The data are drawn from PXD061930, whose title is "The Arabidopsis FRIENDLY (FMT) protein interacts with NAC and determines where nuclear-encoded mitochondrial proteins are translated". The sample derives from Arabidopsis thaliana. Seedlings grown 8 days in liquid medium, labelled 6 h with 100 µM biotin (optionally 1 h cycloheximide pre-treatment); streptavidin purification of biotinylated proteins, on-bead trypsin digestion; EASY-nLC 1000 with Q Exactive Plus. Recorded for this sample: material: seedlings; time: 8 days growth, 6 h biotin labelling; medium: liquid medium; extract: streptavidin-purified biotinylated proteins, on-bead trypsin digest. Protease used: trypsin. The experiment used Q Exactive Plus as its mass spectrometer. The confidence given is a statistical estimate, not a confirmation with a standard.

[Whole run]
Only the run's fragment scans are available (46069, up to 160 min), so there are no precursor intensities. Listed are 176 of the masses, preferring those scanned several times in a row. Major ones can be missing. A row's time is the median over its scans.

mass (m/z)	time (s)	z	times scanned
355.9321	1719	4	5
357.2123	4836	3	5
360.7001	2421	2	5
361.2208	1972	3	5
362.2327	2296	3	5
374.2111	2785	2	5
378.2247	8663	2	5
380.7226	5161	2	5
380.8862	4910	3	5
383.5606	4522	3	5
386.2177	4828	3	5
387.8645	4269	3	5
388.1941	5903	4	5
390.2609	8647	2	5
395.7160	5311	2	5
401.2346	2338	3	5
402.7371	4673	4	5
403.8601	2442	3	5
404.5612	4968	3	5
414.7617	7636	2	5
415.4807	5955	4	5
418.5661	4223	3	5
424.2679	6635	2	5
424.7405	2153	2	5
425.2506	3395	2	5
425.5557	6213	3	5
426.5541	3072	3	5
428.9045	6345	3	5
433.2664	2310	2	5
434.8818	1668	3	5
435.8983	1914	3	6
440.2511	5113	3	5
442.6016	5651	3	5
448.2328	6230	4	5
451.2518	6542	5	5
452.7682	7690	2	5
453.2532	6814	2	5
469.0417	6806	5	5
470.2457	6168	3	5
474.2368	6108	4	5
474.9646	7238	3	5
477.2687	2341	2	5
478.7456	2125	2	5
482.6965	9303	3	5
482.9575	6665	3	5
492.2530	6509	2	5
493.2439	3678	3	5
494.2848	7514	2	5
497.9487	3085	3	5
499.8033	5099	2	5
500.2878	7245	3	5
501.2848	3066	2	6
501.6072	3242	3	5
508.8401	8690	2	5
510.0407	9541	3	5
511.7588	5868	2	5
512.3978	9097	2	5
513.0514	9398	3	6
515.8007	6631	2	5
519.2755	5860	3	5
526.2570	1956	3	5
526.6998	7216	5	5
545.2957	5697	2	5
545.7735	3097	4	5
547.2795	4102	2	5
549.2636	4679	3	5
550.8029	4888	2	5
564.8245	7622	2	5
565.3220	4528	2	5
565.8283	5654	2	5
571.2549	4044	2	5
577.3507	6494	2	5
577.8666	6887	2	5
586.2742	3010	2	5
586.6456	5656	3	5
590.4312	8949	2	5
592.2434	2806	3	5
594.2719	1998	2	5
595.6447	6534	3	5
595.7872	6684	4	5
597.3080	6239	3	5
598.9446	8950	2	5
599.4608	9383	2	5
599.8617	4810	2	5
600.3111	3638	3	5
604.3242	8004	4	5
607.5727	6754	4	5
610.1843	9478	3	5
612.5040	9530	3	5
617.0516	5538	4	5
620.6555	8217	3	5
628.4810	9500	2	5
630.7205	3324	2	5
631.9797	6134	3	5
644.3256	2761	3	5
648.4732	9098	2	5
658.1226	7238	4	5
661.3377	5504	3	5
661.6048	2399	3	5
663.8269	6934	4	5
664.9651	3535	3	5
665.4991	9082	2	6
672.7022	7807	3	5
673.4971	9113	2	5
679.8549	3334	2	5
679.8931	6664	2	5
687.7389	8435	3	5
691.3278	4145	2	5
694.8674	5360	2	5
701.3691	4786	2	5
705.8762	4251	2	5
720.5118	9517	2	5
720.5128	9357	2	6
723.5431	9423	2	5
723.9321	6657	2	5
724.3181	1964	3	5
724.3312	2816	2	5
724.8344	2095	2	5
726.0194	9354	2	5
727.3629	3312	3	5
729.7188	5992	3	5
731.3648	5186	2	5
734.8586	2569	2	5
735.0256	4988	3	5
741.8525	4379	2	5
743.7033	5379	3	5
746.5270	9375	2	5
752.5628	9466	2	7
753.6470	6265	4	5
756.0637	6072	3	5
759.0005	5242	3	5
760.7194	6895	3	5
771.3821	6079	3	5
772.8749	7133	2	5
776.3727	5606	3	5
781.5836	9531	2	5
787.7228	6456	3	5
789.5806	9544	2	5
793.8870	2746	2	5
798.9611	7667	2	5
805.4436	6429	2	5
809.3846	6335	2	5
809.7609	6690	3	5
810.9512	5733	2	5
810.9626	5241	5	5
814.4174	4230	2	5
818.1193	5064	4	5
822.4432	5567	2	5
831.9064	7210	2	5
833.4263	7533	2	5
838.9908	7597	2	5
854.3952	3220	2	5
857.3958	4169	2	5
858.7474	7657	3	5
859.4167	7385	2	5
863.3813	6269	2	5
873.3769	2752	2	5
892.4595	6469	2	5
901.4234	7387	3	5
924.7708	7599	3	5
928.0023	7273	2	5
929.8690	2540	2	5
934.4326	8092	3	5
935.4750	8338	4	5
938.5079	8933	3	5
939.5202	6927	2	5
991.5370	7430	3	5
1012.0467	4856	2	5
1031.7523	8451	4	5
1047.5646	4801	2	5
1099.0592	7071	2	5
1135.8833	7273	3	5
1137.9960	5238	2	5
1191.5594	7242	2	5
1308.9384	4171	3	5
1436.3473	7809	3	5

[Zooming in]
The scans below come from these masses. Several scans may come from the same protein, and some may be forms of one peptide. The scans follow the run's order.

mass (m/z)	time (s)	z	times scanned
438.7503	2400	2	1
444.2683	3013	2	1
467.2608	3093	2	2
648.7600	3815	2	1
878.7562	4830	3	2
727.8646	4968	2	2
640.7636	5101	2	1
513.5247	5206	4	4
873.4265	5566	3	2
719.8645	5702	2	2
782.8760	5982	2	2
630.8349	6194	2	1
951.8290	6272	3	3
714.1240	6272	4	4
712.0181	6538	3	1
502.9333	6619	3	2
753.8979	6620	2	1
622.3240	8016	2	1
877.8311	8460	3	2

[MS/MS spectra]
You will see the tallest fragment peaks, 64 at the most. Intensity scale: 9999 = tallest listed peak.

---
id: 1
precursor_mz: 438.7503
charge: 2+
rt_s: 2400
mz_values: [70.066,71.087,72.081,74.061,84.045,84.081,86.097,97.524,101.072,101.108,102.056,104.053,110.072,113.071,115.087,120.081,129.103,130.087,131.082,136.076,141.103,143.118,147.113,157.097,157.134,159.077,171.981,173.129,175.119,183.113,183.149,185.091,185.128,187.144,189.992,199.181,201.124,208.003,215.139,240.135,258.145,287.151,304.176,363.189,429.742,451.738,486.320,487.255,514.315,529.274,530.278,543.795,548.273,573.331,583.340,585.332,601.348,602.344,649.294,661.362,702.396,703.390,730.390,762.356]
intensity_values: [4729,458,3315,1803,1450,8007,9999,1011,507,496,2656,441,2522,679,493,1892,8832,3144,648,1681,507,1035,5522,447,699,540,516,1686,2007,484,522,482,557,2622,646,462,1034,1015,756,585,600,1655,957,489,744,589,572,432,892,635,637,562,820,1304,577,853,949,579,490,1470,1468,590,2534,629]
Putative peptide: FRPLSEK
Estimated confidence: moderate
Protein: Uncharacterized protein (At5g24460, A0A654G3Z0), if the peptide is right
Peak labels:
  147.113 y1
  363.189 y3
  573.331 y5
  304.176 b2
  514.315 b4
  601.348 b5
  730.390 b6
  129.103 y1-H2O
  130.087 y1-NH3
  258.145 y2-H2O
  287.151 b2-NH3
  583.340 b5-H2O
  486.320 a4
  702.396 a6
  429.742 precursor-H2O 2+
  70.066 imm(P)
  84.045 imm(E-H2O)
  84.081 imm(K-NH3)
  86.097 imm(L/I)
  101.108 imm(K)
  102.056 imm(E)
  120.081 imm(F)

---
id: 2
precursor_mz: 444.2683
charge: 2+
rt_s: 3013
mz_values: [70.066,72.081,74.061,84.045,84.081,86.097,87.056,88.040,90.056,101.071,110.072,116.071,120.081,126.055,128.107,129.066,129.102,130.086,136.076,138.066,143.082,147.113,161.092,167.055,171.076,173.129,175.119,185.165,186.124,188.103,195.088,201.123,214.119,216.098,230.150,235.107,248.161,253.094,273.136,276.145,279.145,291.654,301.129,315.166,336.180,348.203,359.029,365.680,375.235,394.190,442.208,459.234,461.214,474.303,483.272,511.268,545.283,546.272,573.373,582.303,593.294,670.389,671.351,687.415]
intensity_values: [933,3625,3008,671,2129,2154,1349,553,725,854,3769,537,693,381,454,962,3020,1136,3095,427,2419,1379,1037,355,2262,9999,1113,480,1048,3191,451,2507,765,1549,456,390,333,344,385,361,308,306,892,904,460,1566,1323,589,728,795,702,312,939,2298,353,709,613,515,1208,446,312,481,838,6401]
Putative peptide: TVNVVTVR
Estimated confidence: very strong
Protein: Uncharacterized protein (At5g24460, A0A654G3Z0)
Peak labels:
  175.119 y1
  375.235 y3
  474.303 y4
  573.373 y5
  687.415 y6
  201.123 b2
  315.166 b3
  670.389 y6-NH3
  74.061 a1
  173.129 a2
  72.081 imm(V)
  87.056 imm(N)

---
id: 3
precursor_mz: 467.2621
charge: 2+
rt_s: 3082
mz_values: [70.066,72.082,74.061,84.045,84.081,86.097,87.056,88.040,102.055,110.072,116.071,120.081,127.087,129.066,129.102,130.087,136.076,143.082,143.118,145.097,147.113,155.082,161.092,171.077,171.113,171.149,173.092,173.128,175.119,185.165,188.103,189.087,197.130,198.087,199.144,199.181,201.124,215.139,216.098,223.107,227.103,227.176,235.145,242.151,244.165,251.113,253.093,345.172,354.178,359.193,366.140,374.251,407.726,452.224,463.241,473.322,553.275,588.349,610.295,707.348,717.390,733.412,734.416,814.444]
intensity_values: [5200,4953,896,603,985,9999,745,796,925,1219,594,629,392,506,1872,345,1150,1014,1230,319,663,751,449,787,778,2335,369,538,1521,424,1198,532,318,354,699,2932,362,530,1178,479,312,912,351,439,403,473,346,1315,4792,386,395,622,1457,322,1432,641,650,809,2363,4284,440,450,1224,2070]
Putative peptide: ILPGTYNR
Estimated confidence: very strong
Protein: Uncharacterized protein (At5g24460, A0A654G3Z0)
Peak labels:
  175.119 y1
  452.224 y3
  553.275 y4
  610.295 y5
  707.348 y6
  354.178 y6 2+
  227.176 b2
  345.172 y6-H2O 2+
  199.181 a2
  127.087 int PG-CO
  155.082 int PG
  70.066 imm(P)
  74.061 imm(T)
  86.097 imm(L/I)
  87.056 imm(N)
  136.076 imm(Y)

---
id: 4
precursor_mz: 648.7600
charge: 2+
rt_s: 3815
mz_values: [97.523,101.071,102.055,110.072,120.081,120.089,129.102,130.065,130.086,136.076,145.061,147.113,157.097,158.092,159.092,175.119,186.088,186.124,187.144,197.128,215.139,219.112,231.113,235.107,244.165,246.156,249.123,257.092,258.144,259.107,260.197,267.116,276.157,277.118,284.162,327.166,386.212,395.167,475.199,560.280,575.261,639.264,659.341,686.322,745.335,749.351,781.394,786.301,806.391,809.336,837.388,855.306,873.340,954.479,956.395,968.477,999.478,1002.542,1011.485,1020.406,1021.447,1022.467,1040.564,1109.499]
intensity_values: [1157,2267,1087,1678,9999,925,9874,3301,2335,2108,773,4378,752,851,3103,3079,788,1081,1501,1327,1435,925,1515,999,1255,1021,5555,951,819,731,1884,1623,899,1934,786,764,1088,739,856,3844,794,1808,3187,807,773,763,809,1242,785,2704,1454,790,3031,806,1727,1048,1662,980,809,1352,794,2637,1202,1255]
Putative peptide: EFFSM[Oxidation]SM[Oxidation]EEK
Estimated confidence: very strong
Protein: Protein DOWNY MILDEW RESISTANCE 6 (DMR6, Q9FLV0)
Peak labels:
  147.113 y1
  276.157 y2
  639.264 y5
  786.301 y6
  873.340 y7
  1020.406 y8
  277.118 b2
  129.102 y1-H2O
  130.086 y1-NH3
  258.144 y2-H2O
  809.336 y7-CH4SO
  259.107 b2-H2O
  102.055 a1
  249.123 a2
  120.081 imm(F)

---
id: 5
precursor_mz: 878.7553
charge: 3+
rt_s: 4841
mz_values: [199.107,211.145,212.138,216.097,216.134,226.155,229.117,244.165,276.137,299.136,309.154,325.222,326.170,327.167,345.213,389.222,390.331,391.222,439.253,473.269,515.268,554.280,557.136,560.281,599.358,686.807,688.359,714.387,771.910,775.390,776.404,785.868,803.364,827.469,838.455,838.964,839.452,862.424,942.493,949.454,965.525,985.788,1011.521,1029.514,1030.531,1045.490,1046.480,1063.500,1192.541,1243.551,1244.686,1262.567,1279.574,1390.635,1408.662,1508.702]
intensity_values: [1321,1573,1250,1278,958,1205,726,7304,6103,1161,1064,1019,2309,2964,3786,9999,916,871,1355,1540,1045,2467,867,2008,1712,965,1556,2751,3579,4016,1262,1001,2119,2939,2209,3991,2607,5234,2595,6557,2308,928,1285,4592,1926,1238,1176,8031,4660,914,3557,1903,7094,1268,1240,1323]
Putative peptide: M[Oxidation]KLPLDIDSPTQSENSSSSQQTPK
Estimated confidence: very strong
Protein: Uncharacterized protein F17J6.9 (F17J6.9, Q9C6Q0)
Peak labels:
  244.165 y2
  345.213 y3
  473.269 y4
  688.359 y6
  775.390 y7
  862.424 y8
  949.454 y9
  1063.500 y10
  1192.541 y11
  1279.574 y12
  803.364 y15 2+
  276.137 b2
  389.222 b3
  599.358 b5
  714.387 b6
  827.469 b7
  942.493 b8
  1029.514 b9
  515.268 b9 2+
  226.155 y2-H2O
  1045.490 y10-H2O
  1046.480 y10-NH3
  212.138 b2-CH4SO
  325.222 b3-CH4SO
  965.525 b9-CH4SO
  1011.521 b9-H2O
  199.107 int PT
  211.145 int LP
  216.097 int QS
  229.117 int LD
  309.154 int PTQ-H2O
  326.170 int PLD
  327.167 int PTQ
  439.253 int LPLD
  554.280 int PLDID

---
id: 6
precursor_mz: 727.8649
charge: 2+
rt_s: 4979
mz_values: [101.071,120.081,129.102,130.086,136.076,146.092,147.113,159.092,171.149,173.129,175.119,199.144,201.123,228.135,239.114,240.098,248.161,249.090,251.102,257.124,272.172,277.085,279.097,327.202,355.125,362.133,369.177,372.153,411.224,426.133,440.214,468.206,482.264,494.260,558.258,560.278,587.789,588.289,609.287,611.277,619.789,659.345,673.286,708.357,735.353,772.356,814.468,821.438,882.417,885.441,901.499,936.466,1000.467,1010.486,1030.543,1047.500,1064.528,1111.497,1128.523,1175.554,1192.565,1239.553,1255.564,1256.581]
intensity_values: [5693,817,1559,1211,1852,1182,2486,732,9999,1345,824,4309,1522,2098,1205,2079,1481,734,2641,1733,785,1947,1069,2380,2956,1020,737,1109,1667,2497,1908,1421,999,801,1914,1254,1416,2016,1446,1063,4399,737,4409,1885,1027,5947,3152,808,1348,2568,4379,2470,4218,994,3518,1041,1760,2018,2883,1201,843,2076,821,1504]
Putative peptide: VVQQDIVDM[Oxidation]YTK
Estimated confidence: very strong
Protein: Uncharacterized protein F17J6.9 (F17J6.9, Q9C6Q0)
Peak labels:
  147.113 y1
  248.161 y2
  411.224 y3
  558.258 y4
  673.286 y5
  772.356 y6
  885.441 y7
  1000.467 y8
  1128.523 y9
  1256.581 y10
  199.144 b2
  327.202 b3
  129.102 y1-H2O
  130.086 y1-NH3
  494.260 y4-CH4SO
  609.287 y5-CH4SO
  708.357 y6-CH4SO
  821.438 y7-CH4SO
  936.466 y8-CH4SO
  1064.528 y9-CH4SO
  1111.497 y9-NH3
  1239.553 y10-NH3
  619.789 y10-H2O 2+
  171.149 a2
  228.135 int VQ
  257.124 int QQ
  372.153 int QQD
  426.133 int DM[Oxidation]Y
  101.071 imm(Q)
  136.076 imm(Y)
Another precursor seems to contribute: SISSAQFFGNQNR, charge 2, m/z 728.35; its peaks: y1 175.119, b2 201.123, y5 588.289, y6 735.353, y7 882.417, y8 1010.486

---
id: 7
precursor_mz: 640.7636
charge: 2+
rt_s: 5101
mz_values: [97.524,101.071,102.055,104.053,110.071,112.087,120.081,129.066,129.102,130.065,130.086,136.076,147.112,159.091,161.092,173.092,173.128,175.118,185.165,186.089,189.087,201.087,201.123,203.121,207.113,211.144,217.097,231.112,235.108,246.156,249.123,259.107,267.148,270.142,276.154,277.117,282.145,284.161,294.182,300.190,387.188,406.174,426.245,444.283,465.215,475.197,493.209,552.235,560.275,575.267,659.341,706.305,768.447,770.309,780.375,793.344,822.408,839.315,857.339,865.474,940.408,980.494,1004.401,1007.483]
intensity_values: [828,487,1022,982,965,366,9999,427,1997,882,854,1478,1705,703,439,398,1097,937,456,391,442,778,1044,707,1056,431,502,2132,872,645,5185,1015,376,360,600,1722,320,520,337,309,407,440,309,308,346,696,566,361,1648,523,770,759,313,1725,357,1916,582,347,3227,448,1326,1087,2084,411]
Compared with scan 4, the neutral mass is about 15.99 Da lighter. Shared peaks include that scan's b2, y1 and y2. Moved by the same mass: that scan's y6 to 770.309, y7 to 857.339, y8 to 1004.401.
Putative peptide: EFFSMSM[Oxidation]EEK
Estimated confidence: strong
Not ruled out: EFFSM[Oxidation]SMEEK (very weak)
These differ only in where the modification sits.
Protein: Protein DOWNY MILDEW RESISTANCE 6 (DMR6, Q9FLV0)
Peak labels (best match):
  147.112 y1
  276.154 y2
  552.235 y4
  770.309 y6
  857.339 y7
  1004.401 y8
  277.117 b2
  129.102 y1-H2O
  130.086 y1-NH3
  387.188 y3-H2O
  575.267 y5-CH4SO
  706.305 y6-CH4SO
  839.315 y7-H2O
  940.408 y8-CH4SO
  259.107 b2-H2O
  406.174 b3-H2O
  493.209 b4-H2O
  102.055 a1
  249.123 a2
  207.113 int FS-CO
  217.097 int FS-H2O
  235.108 int FS
  104.053 imm(M)
  120.081 imm(F)

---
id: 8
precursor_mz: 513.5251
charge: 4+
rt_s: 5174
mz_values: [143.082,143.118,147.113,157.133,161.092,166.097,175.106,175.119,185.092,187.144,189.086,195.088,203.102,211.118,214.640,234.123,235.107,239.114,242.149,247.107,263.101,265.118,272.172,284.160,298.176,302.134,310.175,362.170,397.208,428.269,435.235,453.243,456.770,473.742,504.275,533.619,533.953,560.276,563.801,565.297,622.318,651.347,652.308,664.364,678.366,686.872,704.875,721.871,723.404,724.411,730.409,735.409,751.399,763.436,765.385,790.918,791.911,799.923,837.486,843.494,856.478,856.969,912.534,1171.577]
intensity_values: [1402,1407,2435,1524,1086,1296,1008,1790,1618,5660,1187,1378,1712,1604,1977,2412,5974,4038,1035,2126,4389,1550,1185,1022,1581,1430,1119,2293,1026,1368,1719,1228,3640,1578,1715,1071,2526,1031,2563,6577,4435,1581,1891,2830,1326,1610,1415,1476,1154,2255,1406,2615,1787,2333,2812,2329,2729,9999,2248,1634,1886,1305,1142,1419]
Putative peptide: HTTLPENYVRPISDRPR
Estimated confidence: very strong
Protein: Protein DOWNY MILDEW RESISTANCE 6 (DMR6, Q9FLV0)
Peak labels:
  175.119 y1
  272.172 y2
  428.269 y3
  214.640 y3 2+
  686.872 y11 2+
  751.399 y12 2+
  799.923 y13 2+
  533.619 y13 3+
  856.478 y14 2+
  239.114 b2
  453.243 b4
  678.366 y11-NH3 2+
  790.918 y13-H2O 2+
  435.235 b4-H2O
  211.118 a2
  298.176 int PIS

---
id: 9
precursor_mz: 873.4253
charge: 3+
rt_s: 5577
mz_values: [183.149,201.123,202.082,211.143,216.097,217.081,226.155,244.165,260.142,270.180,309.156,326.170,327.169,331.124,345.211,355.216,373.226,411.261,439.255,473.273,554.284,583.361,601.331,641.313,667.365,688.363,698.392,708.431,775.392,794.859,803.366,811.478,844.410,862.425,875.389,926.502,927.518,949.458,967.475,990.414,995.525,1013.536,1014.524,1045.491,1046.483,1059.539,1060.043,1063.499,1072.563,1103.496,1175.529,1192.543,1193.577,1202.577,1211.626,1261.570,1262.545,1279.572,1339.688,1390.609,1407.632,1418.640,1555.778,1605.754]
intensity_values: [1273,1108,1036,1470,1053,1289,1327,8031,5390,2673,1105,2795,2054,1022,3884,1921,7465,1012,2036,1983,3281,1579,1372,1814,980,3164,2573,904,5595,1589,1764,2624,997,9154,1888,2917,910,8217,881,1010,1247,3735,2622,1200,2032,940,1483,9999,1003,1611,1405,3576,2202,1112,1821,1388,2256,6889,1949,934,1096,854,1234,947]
Compared with scan 5, the neutral mass is about 15.99 Da lighter. Recurring here: scan 5's y6, y7, y8, y9, y10, y11, y12 and y15 2+. Moved by the same mass: scan 5's b2 to 260.142, b3 to 373.226, b5 to 583.361, b6 to 698.392, b7 to 811.478.
Putative peptide: MKLPLDIDSPTQSENSSSSQQTPK
Estimated confidence: very strong
Protein: Uncharacterized protein F17J6.9 (F17J6.9, Q9C6Q0)
Peak labels:
  244.165 y2
  345.211 y3
  473.273 y4
  601.331 y5
  688.363 y6
  775.392 y7
  862.425 y8
  949.458 y9
  1063.499 y10
  1192.543 y11
  1279.572 y12
  1407.632 y13
  1605.754 y15
  803.366 y15 2+
  260.142 b2
  373.226 b3
  583.361 b5
  698.392 b6
  811.478 b7
  926.502 b8
  1013.536 b9
  1211.626 b11
  1339.688 b12
  1555.778 b14
  226.155 y2-H2O
  844.410 y8-H2O
  1045.491 y10-H2O
  1046.483 y10-NH3
  1175.529 y11-NH3
  1261.570 y12-H2O
  1262.545 y12-NH3
  1390.609 y13-NH3
  794.859 y15-NH3 2+
  355.216 b3-H2O
  995.525 b9-H2O
  183.149 int LP-CO
  202.082 int NS
  211.143 int LP
  216.097 int QS
  217.081 int SE
  309.156 int PTQ-H2O
  326.170 int PLD
  327.169 int PTQ
  331.124 int SEN
  439.255 int LPLD
  554.284 int PLDID
  641.313 int PLDIDS

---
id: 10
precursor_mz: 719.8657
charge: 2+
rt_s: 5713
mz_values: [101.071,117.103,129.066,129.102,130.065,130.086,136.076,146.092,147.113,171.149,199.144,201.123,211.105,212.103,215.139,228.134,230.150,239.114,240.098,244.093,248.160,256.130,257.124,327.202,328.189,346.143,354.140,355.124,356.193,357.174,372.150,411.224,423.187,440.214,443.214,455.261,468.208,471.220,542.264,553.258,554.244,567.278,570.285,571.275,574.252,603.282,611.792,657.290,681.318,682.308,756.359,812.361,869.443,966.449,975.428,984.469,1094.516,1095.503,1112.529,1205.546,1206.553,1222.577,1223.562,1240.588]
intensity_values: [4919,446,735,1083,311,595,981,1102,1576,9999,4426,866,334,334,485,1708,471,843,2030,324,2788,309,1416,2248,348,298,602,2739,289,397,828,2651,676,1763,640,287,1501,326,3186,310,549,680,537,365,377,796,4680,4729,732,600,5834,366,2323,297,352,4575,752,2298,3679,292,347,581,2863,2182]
Compared with scan 6, this peptide measures about 16.00 Da lighter. The peaks in common include that scan's b2, b3, y1, y2 and y3. Moved by the same mass: that scan's y4 to 542.264, y5 to 657.290, y6 to 756.359, y7 to 869.443, y8 to 984.469.
Putative peptide: VVQQDIVDMYTK
Estimated confidence: very strong
Protein: Uncharacterized protein F17J6.9 (F17J6.9, Q9C6Q0)
Peak labels:
  147.113 y1
  248.160 y2
  411.224 y3
  542.264 y4
  657.290 y5
  756.359 y6
  869.443 y7
  984.469 y8
  1112.529 y9
  1240.588 y10
  199.144 b2
  327.202 b3
  455.261 b4
  570.285 b5
  129.102 y1-H2O
  130.086 y1-NH3
  230.150 y2-H2O
  1094.516 y9-H2O
  1095.503 y9-NH3
  1222.577 y10-H2O
  1223.562 y10-NH3
  611.792 y10-H2O 2+
  553.258 b5-NH3
  171.149 a2
  228.134 int VQ
  244.093 int QD
  257.124 int QQ
  328.189 int DIV
  346.143 int VDM
  356.193 int VQQ
  357.174 int QDI
  372.150 int QQD
  443.214 int DIVD
  471.220 int VQQD
  101.071 imm(Q)
  136.076 imm(Y)

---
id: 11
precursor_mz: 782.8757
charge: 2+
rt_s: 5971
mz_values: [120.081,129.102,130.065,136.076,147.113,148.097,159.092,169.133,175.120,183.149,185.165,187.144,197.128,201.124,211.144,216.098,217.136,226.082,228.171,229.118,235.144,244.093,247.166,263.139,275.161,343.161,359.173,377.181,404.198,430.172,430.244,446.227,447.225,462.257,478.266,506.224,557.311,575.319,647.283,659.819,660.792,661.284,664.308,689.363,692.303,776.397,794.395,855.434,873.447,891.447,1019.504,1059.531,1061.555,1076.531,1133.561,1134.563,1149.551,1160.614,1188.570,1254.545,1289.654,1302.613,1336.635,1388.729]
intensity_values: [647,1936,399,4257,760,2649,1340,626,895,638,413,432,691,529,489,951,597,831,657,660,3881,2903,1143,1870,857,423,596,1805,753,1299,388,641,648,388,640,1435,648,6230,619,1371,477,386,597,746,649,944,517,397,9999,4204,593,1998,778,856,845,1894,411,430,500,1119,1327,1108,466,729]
Putative peptide: YVNEWPSNPPSFK
Estimated confidence: very strong
Protein: Protein DOWNY MILDEW RESISTANCE 6 (DMR6, Q9FLV0)
Peak labels:
  147.113 y1
  478.266 y4
  575.319 y5
  689.363 y6
  776.397 y7
  873.447 y8
  1059.531 y9
  1188.570 y10
  1302.613 y11
  263.139 b2
  377.181 b3
  506.224 b4
  692.303 b5
  129.102 y1-H2O
  557.311 y5-H2O
  855.434 y8-H2O
  359.173 b3-H2O
  1254.545 b11-NH3
  235.144 a2
  664.308 a5
  216.098 int NE-CO
  226.082 int NE-H2O
  244.093 int NE
  343.161 int VNE
  430.172 int NEW
  120.081 imm(F)
  136.076 imm(Y)
  159.092 imm(W)

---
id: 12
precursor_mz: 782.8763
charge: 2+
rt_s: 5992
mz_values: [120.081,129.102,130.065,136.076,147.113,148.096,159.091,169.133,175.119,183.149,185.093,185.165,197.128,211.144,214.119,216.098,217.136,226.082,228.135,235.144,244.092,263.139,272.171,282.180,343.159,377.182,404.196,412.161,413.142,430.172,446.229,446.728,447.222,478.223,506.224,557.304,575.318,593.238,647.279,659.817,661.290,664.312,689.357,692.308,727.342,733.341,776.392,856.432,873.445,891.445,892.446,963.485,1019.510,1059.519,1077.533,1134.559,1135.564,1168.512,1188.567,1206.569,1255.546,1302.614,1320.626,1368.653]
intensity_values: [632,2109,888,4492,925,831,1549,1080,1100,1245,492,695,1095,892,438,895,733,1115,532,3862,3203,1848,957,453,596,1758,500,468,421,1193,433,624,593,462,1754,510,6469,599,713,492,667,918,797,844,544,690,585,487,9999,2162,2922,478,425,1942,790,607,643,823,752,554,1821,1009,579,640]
Same precursor as scan 11 and at about the same time. Recurring here: scan 11's y1, y5, y6, y7, y8, y9, y10 and y11.
Putative peptide: YVNEWPSNPPSFK
Estimated confidence: very strong
Protein: Protein DOWNY MILDEW RESISTANCE 6 (DMR6, Q9FLV0)
Peak labels:
  147.113 y1
  575.318 y5
  689.357 y6
  776.392 y7
  873.445 y8
  1059.519 y9
  1188.567 y10
  1302.614 y11
  263.139 b2
  377.182 b3
  506.224 b4
  692.308 b5
  129.102 y1-H2O
  557.304 y5-H2O
  235.144 a2
  664.312 a5
  185.093 int PS
  214.119 int VN
  216.098 int NE-CO
  226.082 int NE-H2O
  244.092 int NE
  343.159 int VNE
  412.161 int NEW-H2O
  430.172 int NEW
  120.081 imm(F)
  136.076 imm(Y)
  159.091 imm(W)

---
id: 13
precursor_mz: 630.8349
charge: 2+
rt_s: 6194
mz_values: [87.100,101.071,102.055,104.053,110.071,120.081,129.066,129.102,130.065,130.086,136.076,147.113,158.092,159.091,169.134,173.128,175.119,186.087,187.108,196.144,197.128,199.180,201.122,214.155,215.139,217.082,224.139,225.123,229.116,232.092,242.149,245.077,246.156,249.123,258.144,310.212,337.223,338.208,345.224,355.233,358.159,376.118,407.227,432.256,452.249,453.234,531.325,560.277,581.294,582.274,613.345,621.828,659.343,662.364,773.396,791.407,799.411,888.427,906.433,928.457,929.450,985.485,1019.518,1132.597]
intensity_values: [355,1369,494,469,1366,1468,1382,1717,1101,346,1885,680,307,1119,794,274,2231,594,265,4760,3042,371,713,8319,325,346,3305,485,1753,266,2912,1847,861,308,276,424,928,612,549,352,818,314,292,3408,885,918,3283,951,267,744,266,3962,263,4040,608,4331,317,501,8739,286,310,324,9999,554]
Putative peptide: QIIDEMVSVAR
Estimated confidence: very strong
Protein: Protein DOWNY MILDEW RESISTANCE 6 (DMR6, Q9FLV0)
Peak labels:
  175.119 y1
  246.156 y2
  345.224 y3
  432.256 y4
  531.325 y5
  662.364 y6
  791.407 y7
  906.433 y8
  1019.518 y9
  1132.597 y10
  242.149 b2
  355.233 b3
  158.092 y1-NH3
  773.396 y7-H2O
  888.427 y8-H2O
  224.139 b2-H2O
  225.123 b2-NH3
  337.223 b3-H2O
  338.208 b3-NH3
  452.249 b4-H2O
  453.234 b4-NH3
  581.294 b5-H2O
  582.274 b5-NH3
  101.071 a1
  214.155 a2
  621.828 precursor-H2O 2+
  187.108 int VS
  201.122 int ID-CO
  217.082 int DE-CO
  229.116 int ID
  245.077 int DE
  258.144 int SVA
  358.159 int IDE
  376.118 int DEM
  102.055 imm(E)
  104.053 imm(M)

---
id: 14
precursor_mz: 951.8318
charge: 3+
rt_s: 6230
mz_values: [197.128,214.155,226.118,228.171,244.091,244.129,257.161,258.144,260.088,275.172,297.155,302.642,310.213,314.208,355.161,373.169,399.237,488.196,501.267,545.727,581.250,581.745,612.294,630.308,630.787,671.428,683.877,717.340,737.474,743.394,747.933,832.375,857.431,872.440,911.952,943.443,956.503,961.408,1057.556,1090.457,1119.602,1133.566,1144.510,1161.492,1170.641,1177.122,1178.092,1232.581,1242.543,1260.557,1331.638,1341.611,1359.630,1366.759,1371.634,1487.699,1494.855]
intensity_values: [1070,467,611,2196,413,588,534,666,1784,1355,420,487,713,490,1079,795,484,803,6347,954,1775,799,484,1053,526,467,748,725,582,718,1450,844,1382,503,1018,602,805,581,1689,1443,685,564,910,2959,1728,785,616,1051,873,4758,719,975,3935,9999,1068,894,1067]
Putative peptide: SGDLDKTDEEAVVKPVLTVNIEPEQK
Estimated confidence: very strong
Protein: Uncharacterized protein F17J6.9 (F17J6.9, Q9C6Q0)
Peak labels:
  275.172 y2
  501.267 y4
  630.308 y5
  743.394 y6
  857.431 y7
  956.503 y8
  1057.556 y9
  1170.641 y10
  1366.759 y12
  683.877 y12 2+
  1494.855 y13
  747.933 y13 2+
  1119.602 y20 2+
  260.088 b3
  373.169 b4
  488.196 b5
  717.340 b7
  832.375 b8
  961.408 b9
  1090.457 b10
  545.727 b10 2+
  1161.492 b11
  581.250 b11 2+
  1260.557 b12
  630.787 b12 2+
  1359.630 b13
  1487.699 b14
  1177.122 b22 2+
  257.161 y2-H2O
  258.144 y2-NH3
  612.294 y5-H2O
  355.161 b4-H2O
  1242.543 b12-H2O
  1341.611 b13-H2O
  1331.638 a13
  197.128 int PV
  228.171 int VK
  244.129 int DK
  310.213 int PVL
  314.208 int VLT

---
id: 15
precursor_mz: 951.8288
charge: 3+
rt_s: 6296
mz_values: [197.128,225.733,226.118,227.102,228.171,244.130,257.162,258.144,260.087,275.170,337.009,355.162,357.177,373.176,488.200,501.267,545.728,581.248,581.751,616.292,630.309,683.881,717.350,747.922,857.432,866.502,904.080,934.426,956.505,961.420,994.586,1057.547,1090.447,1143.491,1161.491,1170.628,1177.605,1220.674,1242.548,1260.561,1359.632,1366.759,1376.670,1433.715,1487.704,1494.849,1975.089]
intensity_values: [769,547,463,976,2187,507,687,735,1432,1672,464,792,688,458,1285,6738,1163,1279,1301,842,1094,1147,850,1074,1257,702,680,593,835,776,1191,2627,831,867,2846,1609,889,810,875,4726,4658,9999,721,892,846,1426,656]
Same precursor as scan 14. The peaks in common include scan 14's y7, y8, y9, y10, y12, y12 2+, y13 and y13 2+.
Putative peptide: SGDLDKTDEEAVVKPVLTVNIEPEQK
Estimated confidence: very strong
Protein: Uncharacterized protein F17J6.9 (F17J6.9, Q9C6Q0)
Peak labels:
  275.170 y2
  501.267 y4
  630.309 y5
  857.432 y7
  956.505 y8
  1057.547 y9
  1170.628 y10
  1366.759 y12
  683.881 y12 2+
  1494.849 y13
  747.922 y13 2+
  260.087 b3
  373.176 b4
  488.200 b5
  616.292 b6
  717.350 b7
  961.420 b9
  1090.447 b10
  545.728 b10 2+
  1161.491 b11
  581.248 b11 2+
  1260.561 b12
  1359.632 b13
  1487.704 b14
  257.162 y2-H2O
  258.144 y2-NH3
  355.162 b4-H2O
  1143.491 b11-H2O
  1242.548 b12-H2O
  197.128 int PV
  227.102 int EP
  228.171 int VK
  244.130 int DK
  357.177 int NIE
  581.751 b11 2+ isotope

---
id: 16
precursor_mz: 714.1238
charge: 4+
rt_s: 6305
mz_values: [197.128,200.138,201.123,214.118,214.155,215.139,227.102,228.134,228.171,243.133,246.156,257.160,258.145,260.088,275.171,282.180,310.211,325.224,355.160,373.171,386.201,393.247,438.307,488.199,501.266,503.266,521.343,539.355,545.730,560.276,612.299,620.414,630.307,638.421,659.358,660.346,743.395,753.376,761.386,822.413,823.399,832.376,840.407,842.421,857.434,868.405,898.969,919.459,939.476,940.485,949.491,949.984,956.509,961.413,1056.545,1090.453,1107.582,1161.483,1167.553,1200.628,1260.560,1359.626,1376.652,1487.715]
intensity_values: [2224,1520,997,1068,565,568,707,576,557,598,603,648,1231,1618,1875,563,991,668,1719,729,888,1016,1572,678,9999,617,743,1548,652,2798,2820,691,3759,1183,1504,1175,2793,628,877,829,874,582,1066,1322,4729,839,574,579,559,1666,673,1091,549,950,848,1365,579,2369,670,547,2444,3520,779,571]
The same neutral mass as scan 15, at another charge and at about the same time. Recurring here: scan 15's b12, b13, b14, y2, y4, y5, y7 and y8.
Putative peptide: SGDLDKTDEEAVVKPVLTVNIEPEQK
Estimated confidence: very strong
Protein: Uncharacterized protein F17J6.9 (F17J6.9, Q9C6Q0)
Peak labels:
  275.171 y2
  501.266 y4
  630.307 y5
  743.395 y6
  857.434 y7
  956.509 y8
  260.088 b3
  373.171 b4
  488.199 b5
  832.376 b8
  961.413 b9
  1090.453 b10
  545.730 b10 2+
  1161.483 b11
  1260.560 b12
  1359.626 b13
  1487.715 b14
  842.421 b16 2+
  898.969 b17 2+
  949.491 b18 2+
  257.160 y2-H2O
  258.145 y2-NH3
  386.201 y3-H2O
  612.299 y5-H2O
  840.407 y7-NH3
  939.476 y8-NH3
  355.160 b4-H2O
  940.485 b18-H2O 2+
  197.128 int PV
  200.138 int NI-CO
  201.123 int TV
  214.118 int VN
  215.139 int LT
  227.102 int EP
  228.134 int NI
  228.171 int VK
  243.133 int IE
  310.211 int PVL
  325.224 int VKP
  438.307 int KPVL
  949.984 b18 2+ isotope

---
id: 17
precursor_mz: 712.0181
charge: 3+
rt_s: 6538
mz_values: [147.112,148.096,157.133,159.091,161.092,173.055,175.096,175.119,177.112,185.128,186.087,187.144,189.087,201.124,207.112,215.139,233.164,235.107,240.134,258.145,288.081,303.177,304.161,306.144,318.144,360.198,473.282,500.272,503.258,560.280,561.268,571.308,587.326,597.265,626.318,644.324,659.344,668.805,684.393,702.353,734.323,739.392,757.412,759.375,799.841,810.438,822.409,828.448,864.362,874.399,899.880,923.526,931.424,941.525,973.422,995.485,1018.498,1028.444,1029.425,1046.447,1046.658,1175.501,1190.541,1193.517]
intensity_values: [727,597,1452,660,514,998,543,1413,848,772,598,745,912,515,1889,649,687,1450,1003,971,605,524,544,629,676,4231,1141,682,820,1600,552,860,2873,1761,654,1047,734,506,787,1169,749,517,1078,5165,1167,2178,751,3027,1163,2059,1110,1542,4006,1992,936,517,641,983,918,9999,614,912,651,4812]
Putative peptide: AIKEELGSIFN[Deamidated]GDGDNIGQR
Estimated confidence: weak
Protein: Uncharacterized protein (At5g24460, A0A654G3Z0), if the peptide is right
Peak labels:
  175.119 y1
  303.177 y2
  360.198 y3
  473.282 y4
  587.326 y5
  702.353 y6
  759.375 y7
  874.399 y8
  931.424 y9
  1046.447 y10
  1193.517 y11
  597.265 y11 2+
  185.128 b2
  571.308 b5
  684.393 b6
  828.448 b8
  941.525 b9
  1028.444 y10-H2O
  1029.425 y10-NH3
  1175.501 y11-H2O
  810.438 b8-H2O
  923.526 b9-H2O
  157.133 a2
  173.055 int N[Deamidated]G
  186.087 int GQ
  201.124 int SI
  240.134 int KE-H2O
  258.145 int KE
  288.081 int N[Deamidated]GD
  500.272 int IKEE

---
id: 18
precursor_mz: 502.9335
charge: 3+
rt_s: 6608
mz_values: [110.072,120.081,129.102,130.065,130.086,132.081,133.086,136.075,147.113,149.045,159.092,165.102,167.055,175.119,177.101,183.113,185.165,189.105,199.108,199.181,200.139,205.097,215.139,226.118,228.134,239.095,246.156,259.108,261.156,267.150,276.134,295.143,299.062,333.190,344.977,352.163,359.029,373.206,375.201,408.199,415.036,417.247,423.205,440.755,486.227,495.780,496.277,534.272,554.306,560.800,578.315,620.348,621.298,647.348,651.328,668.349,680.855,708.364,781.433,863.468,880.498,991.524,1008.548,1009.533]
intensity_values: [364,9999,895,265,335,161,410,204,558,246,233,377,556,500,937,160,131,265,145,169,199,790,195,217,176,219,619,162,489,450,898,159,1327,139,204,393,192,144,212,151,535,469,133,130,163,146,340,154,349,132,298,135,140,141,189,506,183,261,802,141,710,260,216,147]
Putative peptide: FGFFQVINHGVNK
Estimated confidence: very strong
Protein: Protein DOWNY MILDEW RESISTANCE 6 (DMR6, Q9FLV0)
Peak labels:
  147.113 y1
  261.156 y2
  417.247 y4
  554.306 y5
  668.349 y6
  781.433 y7
  880.498 y8
  440.755 y8 2+
  1008.548 y9
  578.315 y10 2+
  205.097 b2
  352.163 b3
  129.102 y1-H2O
  130.086 y1-NH3
  651.328 y6-NH3
  863.468 y8-NH3
  991.524 y9-NH3
  177.101 a2
  200.139 int QV-CO
  228.134 int QV
  267.150 int FF-CO
  276.134 int FQ
  295.143 int FF
  375.201 int FQV
  408.199 int NHGV
  423.205 int FFQ
  110.072 imm(H)
  120.081 imm(F)

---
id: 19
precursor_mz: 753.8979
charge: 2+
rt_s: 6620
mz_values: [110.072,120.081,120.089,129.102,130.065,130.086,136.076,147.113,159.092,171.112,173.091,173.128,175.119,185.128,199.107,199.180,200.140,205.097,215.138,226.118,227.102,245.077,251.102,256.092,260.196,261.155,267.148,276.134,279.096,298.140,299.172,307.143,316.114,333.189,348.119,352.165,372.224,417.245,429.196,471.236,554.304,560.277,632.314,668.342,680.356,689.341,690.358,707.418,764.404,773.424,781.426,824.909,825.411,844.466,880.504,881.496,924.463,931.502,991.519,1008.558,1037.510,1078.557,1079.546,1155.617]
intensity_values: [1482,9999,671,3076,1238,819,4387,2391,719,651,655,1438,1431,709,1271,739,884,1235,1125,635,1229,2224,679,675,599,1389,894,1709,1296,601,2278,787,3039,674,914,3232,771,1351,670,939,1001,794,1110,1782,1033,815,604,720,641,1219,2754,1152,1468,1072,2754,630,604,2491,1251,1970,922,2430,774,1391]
The same neutral mass as scan 18, in a different charge state and at about the same time. Recurring here: scan 18's y1, y2, y4, y5, y6, y7, y8 and y9.
Putative peptide: FGFFQVINHGVNK
Estimated confidence: very strong
Protein: Protein DOWNY MILDEW RESISTANCE 6 (DMR6, Q9FLV0)
Peak labels:
  147.113 y1
  261.155 y2
  417.245 y4
  554.304 y5
  668.342 y6
  781.426 y7
  880.504 y8
  1008.558 y9
  1155.617 y10
  680.356 y12 2+
  205.097 b2
  352.165 b3
  129.102 y1-H2O
  130.086 y1-NH3
  764.404 y7-NH3
  110.072 imm(H)
  120.081 imm(F)

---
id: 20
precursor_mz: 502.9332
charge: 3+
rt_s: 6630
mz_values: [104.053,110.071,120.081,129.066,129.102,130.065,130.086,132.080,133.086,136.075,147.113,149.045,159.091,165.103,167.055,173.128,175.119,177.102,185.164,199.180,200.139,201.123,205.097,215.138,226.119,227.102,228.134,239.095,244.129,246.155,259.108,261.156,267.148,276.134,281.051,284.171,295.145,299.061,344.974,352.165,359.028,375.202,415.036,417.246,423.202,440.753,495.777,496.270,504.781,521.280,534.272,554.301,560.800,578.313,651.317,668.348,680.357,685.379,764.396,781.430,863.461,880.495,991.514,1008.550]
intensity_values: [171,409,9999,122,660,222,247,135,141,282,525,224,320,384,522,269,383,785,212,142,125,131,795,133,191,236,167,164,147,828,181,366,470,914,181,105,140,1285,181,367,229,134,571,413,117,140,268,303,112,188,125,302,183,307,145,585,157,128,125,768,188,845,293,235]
The same precursor as scan 18 and at about the same time. Shared peaks include that scan's y4, y5, y6, y7, y8, y8 2+, y9 and y10 2+.
Putative peptide: FGFFQVINHGVNK
Estimated confidence: very strong
Protein: Protein DOWNY MILDEW RESISTANCE 6 (DMR6, Q9FLV0)
Peak labels:
  147.113 y1
  261.156 y2
  417.246 y4
  554.301 y5
  668.348 y6
  781.430 y7
  880.495 y8
  440.753 y8 2+
  1008.550 y9
  504.781 y9 2+
  578.313 y10 2+
  680.357 y12 2+
  205.097 b2
  352.165 b3
  129.102 y1-H2O
  130.086 y1-NH3
  244.129 y2-NH3
  651.317 y6-NH3
  764.396 y7-NH3
  863.461 y8-NH3
  991.514 y9-NH3
  496.270 y9-NH3 2+
  177.102 a2
  200.139 int QV-CO
  228.134 int QV
  267.148 int FF-CO
  276.134 int FQ
  295.145 int FF
  375.202 int FQV
  423.202 int FFQ
  110.071 imm(H)
  120.081 imm(F)

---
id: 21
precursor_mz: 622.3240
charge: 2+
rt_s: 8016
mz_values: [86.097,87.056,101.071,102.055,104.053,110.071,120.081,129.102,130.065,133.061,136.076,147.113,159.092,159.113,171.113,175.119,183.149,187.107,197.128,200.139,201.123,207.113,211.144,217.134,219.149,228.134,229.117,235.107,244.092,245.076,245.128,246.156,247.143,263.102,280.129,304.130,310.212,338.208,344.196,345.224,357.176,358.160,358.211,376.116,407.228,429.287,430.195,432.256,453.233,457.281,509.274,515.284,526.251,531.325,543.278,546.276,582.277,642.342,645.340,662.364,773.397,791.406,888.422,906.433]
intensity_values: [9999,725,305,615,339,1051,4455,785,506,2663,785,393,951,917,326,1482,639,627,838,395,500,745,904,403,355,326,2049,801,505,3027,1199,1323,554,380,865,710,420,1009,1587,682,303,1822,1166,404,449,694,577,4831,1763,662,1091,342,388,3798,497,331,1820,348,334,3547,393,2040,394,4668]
Relative to scan 13, the neutral mass is about 17.02 Da lighter. Recurring here: that scan's y1, y2, y3, y4, y5, y6, y7 and y8. Moved by the same mass: that scan's b3 to 338.208.
Putative peptide: [Gln->pyro-Glu]-QIIDEMVSVAR
Estimated confidence: very strong
Protein: Protein DOWNY MILDEW RESISTANCE 6 (DMR6, Q9FLV0)
Peak labels:
  175.119 y1
  246.156 y2
  345.224 y3
  432.256 y4
  531.325 y5
  662.364 y6
  791.406 y7
  906.433 y8
  338.208 b3
  453.233 b4
  582.277 b5
  645.340 y6-NH3
  773.397 y7-H2O
  888.422 y8-H2O
  207.113 b2-H2O
  197.128 a2
  310.212 a3
  159.113 int VS-CO
  171.113 int VA
  187.107 int VS
  201.123 int ID-CO
  229.117 int ID
  245.076 int DE
  358.160 int IDE
  376.116 int DEM
  86.097 imm(L/I)
  101.071 imm(Q)
  102.055 imm(E)
  104.053 imm(M)

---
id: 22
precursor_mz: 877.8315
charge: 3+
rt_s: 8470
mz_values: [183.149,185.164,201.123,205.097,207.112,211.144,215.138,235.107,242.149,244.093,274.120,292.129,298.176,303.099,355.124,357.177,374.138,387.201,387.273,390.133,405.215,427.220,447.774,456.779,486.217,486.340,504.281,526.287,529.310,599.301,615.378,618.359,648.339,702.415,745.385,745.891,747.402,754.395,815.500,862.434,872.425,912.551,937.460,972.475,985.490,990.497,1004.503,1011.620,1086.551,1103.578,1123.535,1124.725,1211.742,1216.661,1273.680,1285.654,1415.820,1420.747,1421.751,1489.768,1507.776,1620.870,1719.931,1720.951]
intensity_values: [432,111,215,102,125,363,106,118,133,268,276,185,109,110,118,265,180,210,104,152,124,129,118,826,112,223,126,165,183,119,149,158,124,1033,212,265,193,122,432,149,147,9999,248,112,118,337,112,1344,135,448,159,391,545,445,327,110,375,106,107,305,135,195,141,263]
Putative peptide: VKNYLEDQLLGFSLVPLSEVIVR
Estimated confidence: very strong
Protein: Uncharacterized protein F17J6.9 (F17J6.9, Q9C6Q0)
Peak labels:
  387.273 y3
  486.340 y4
  615.378 y5
  702.415 y6
  815.500 y7
  912.551 y8
  456.779 y8 2+
  1011.620 y9
  1211.742 y11
  1415.820 y13
  618.359 b5
  747.402 b6
  862.434 b7
  990.497 b8
  1103.578 b9
  1216.661 b10
  1273.680 b11
  1420.747 b12
  1507.776 b13
  754.395 b13 2+
  1620.870 b14
  1719.931 b15
  447.774 y8-H2O 2+
  211.144 b2-NH3
  972.475 b8-H2O
  1086.551 b9-NH3
  1489.768 b13-H2O
  745.385 b13-H2O 2+
  745.891 b13-NH3 2+
  201.123 int SL
  205.097 int GF
  207.112 int FS-CO
  235.107 int FS
  242.149 int QL
  244.093 int DQ
  274.120 int GFS-H2O
  292.129 int GFS
  298.176 int PLS
  357.177 int DQL
  405.215 int LGFS
  427.220 int PLSE
  486.217 int LEDQ
  526.287 int PLSEV
  1421.751 b12 isotope

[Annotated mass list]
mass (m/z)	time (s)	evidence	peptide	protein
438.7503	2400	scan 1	FRPLSEK (uncertain)	Uncharacterized protein (A0A654G3Z0), if the peptide is right
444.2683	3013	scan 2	TVNVVTVR	Uncharacterized protein (A0A654G3Z0)
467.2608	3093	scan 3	ILPGTYNR	Uncharacterized protein (A0A654G3Z0)
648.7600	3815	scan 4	EFFSM[Oxidation]SM[Oxidation]EEK	DMR6
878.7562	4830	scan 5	M[Oxidation]KLPLDIDSPTQSENSSSSQQTPK	F17J6.9
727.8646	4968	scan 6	VVQQDIVDM[Oxidation]YTK	F17J6.9
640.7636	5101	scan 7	EFFSMSM[Oxidation]EEK (site uncertain)	DMR6
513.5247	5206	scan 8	HTTLPENYVRPISDRPR	DMR6
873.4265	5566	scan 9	MKLPLDIDSPTQSENSSSSQQTPK	F17J6.9
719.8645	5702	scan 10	VVQQDIVDMYTK	F17J6.9
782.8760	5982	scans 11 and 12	YVNEWPSNPPSFK	DMR6
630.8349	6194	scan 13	QIIDEMVSVAR	DMR6
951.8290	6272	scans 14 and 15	SGDLDKTDEEAVVKPVLTVNIEPEQK	F17J6.9
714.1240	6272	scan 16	SGDLDKTDEEAVVKPVLTVNIEPEQK	F17J6.9
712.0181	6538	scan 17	AIKEELGSIFN[Deamidated]GDGDNIGQR (only a guess)	Uncharacterized protein (A0A654G3Z0), if the peptide is right
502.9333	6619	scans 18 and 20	FGFFQVINHGVNK	DMR6
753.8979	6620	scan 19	FGFFQVINHGVNK	DMR6
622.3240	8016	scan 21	[Gln->pyro-Glu]-QIIDEMVSVAR	DMR6
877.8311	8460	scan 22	VKNYLEDQLLGFSLVPLSEVIVR	F17J6.9

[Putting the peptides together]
- Scans 2 and 3: 2 peptides of Uncharacterized protein (At5g24460, A0A654G3Z0). These scans cover residues 142-149 and 216-223 of its 300 residues. Scans 1 and 17 may belong here too.
- Scans 4, 7, 8, 11, 12, 13, 18, 19, 20 and 21: 5 peptides of Protein DOWNY MILDEW RESISTANCE 6 (DMR6, Q9FLV0). These scans cover residues 12-28, 62-95 and 137-149 of its 341 residues.
- Scans 5, 6, 9, 10, 14, 15, 16 and 22: 4 peptides of Uncharacterized protein F17J6.9 (F17J6.9, Q9C6Q0). These scans cover residues 402-424, 589-626 and 638-661 of its 675 residues.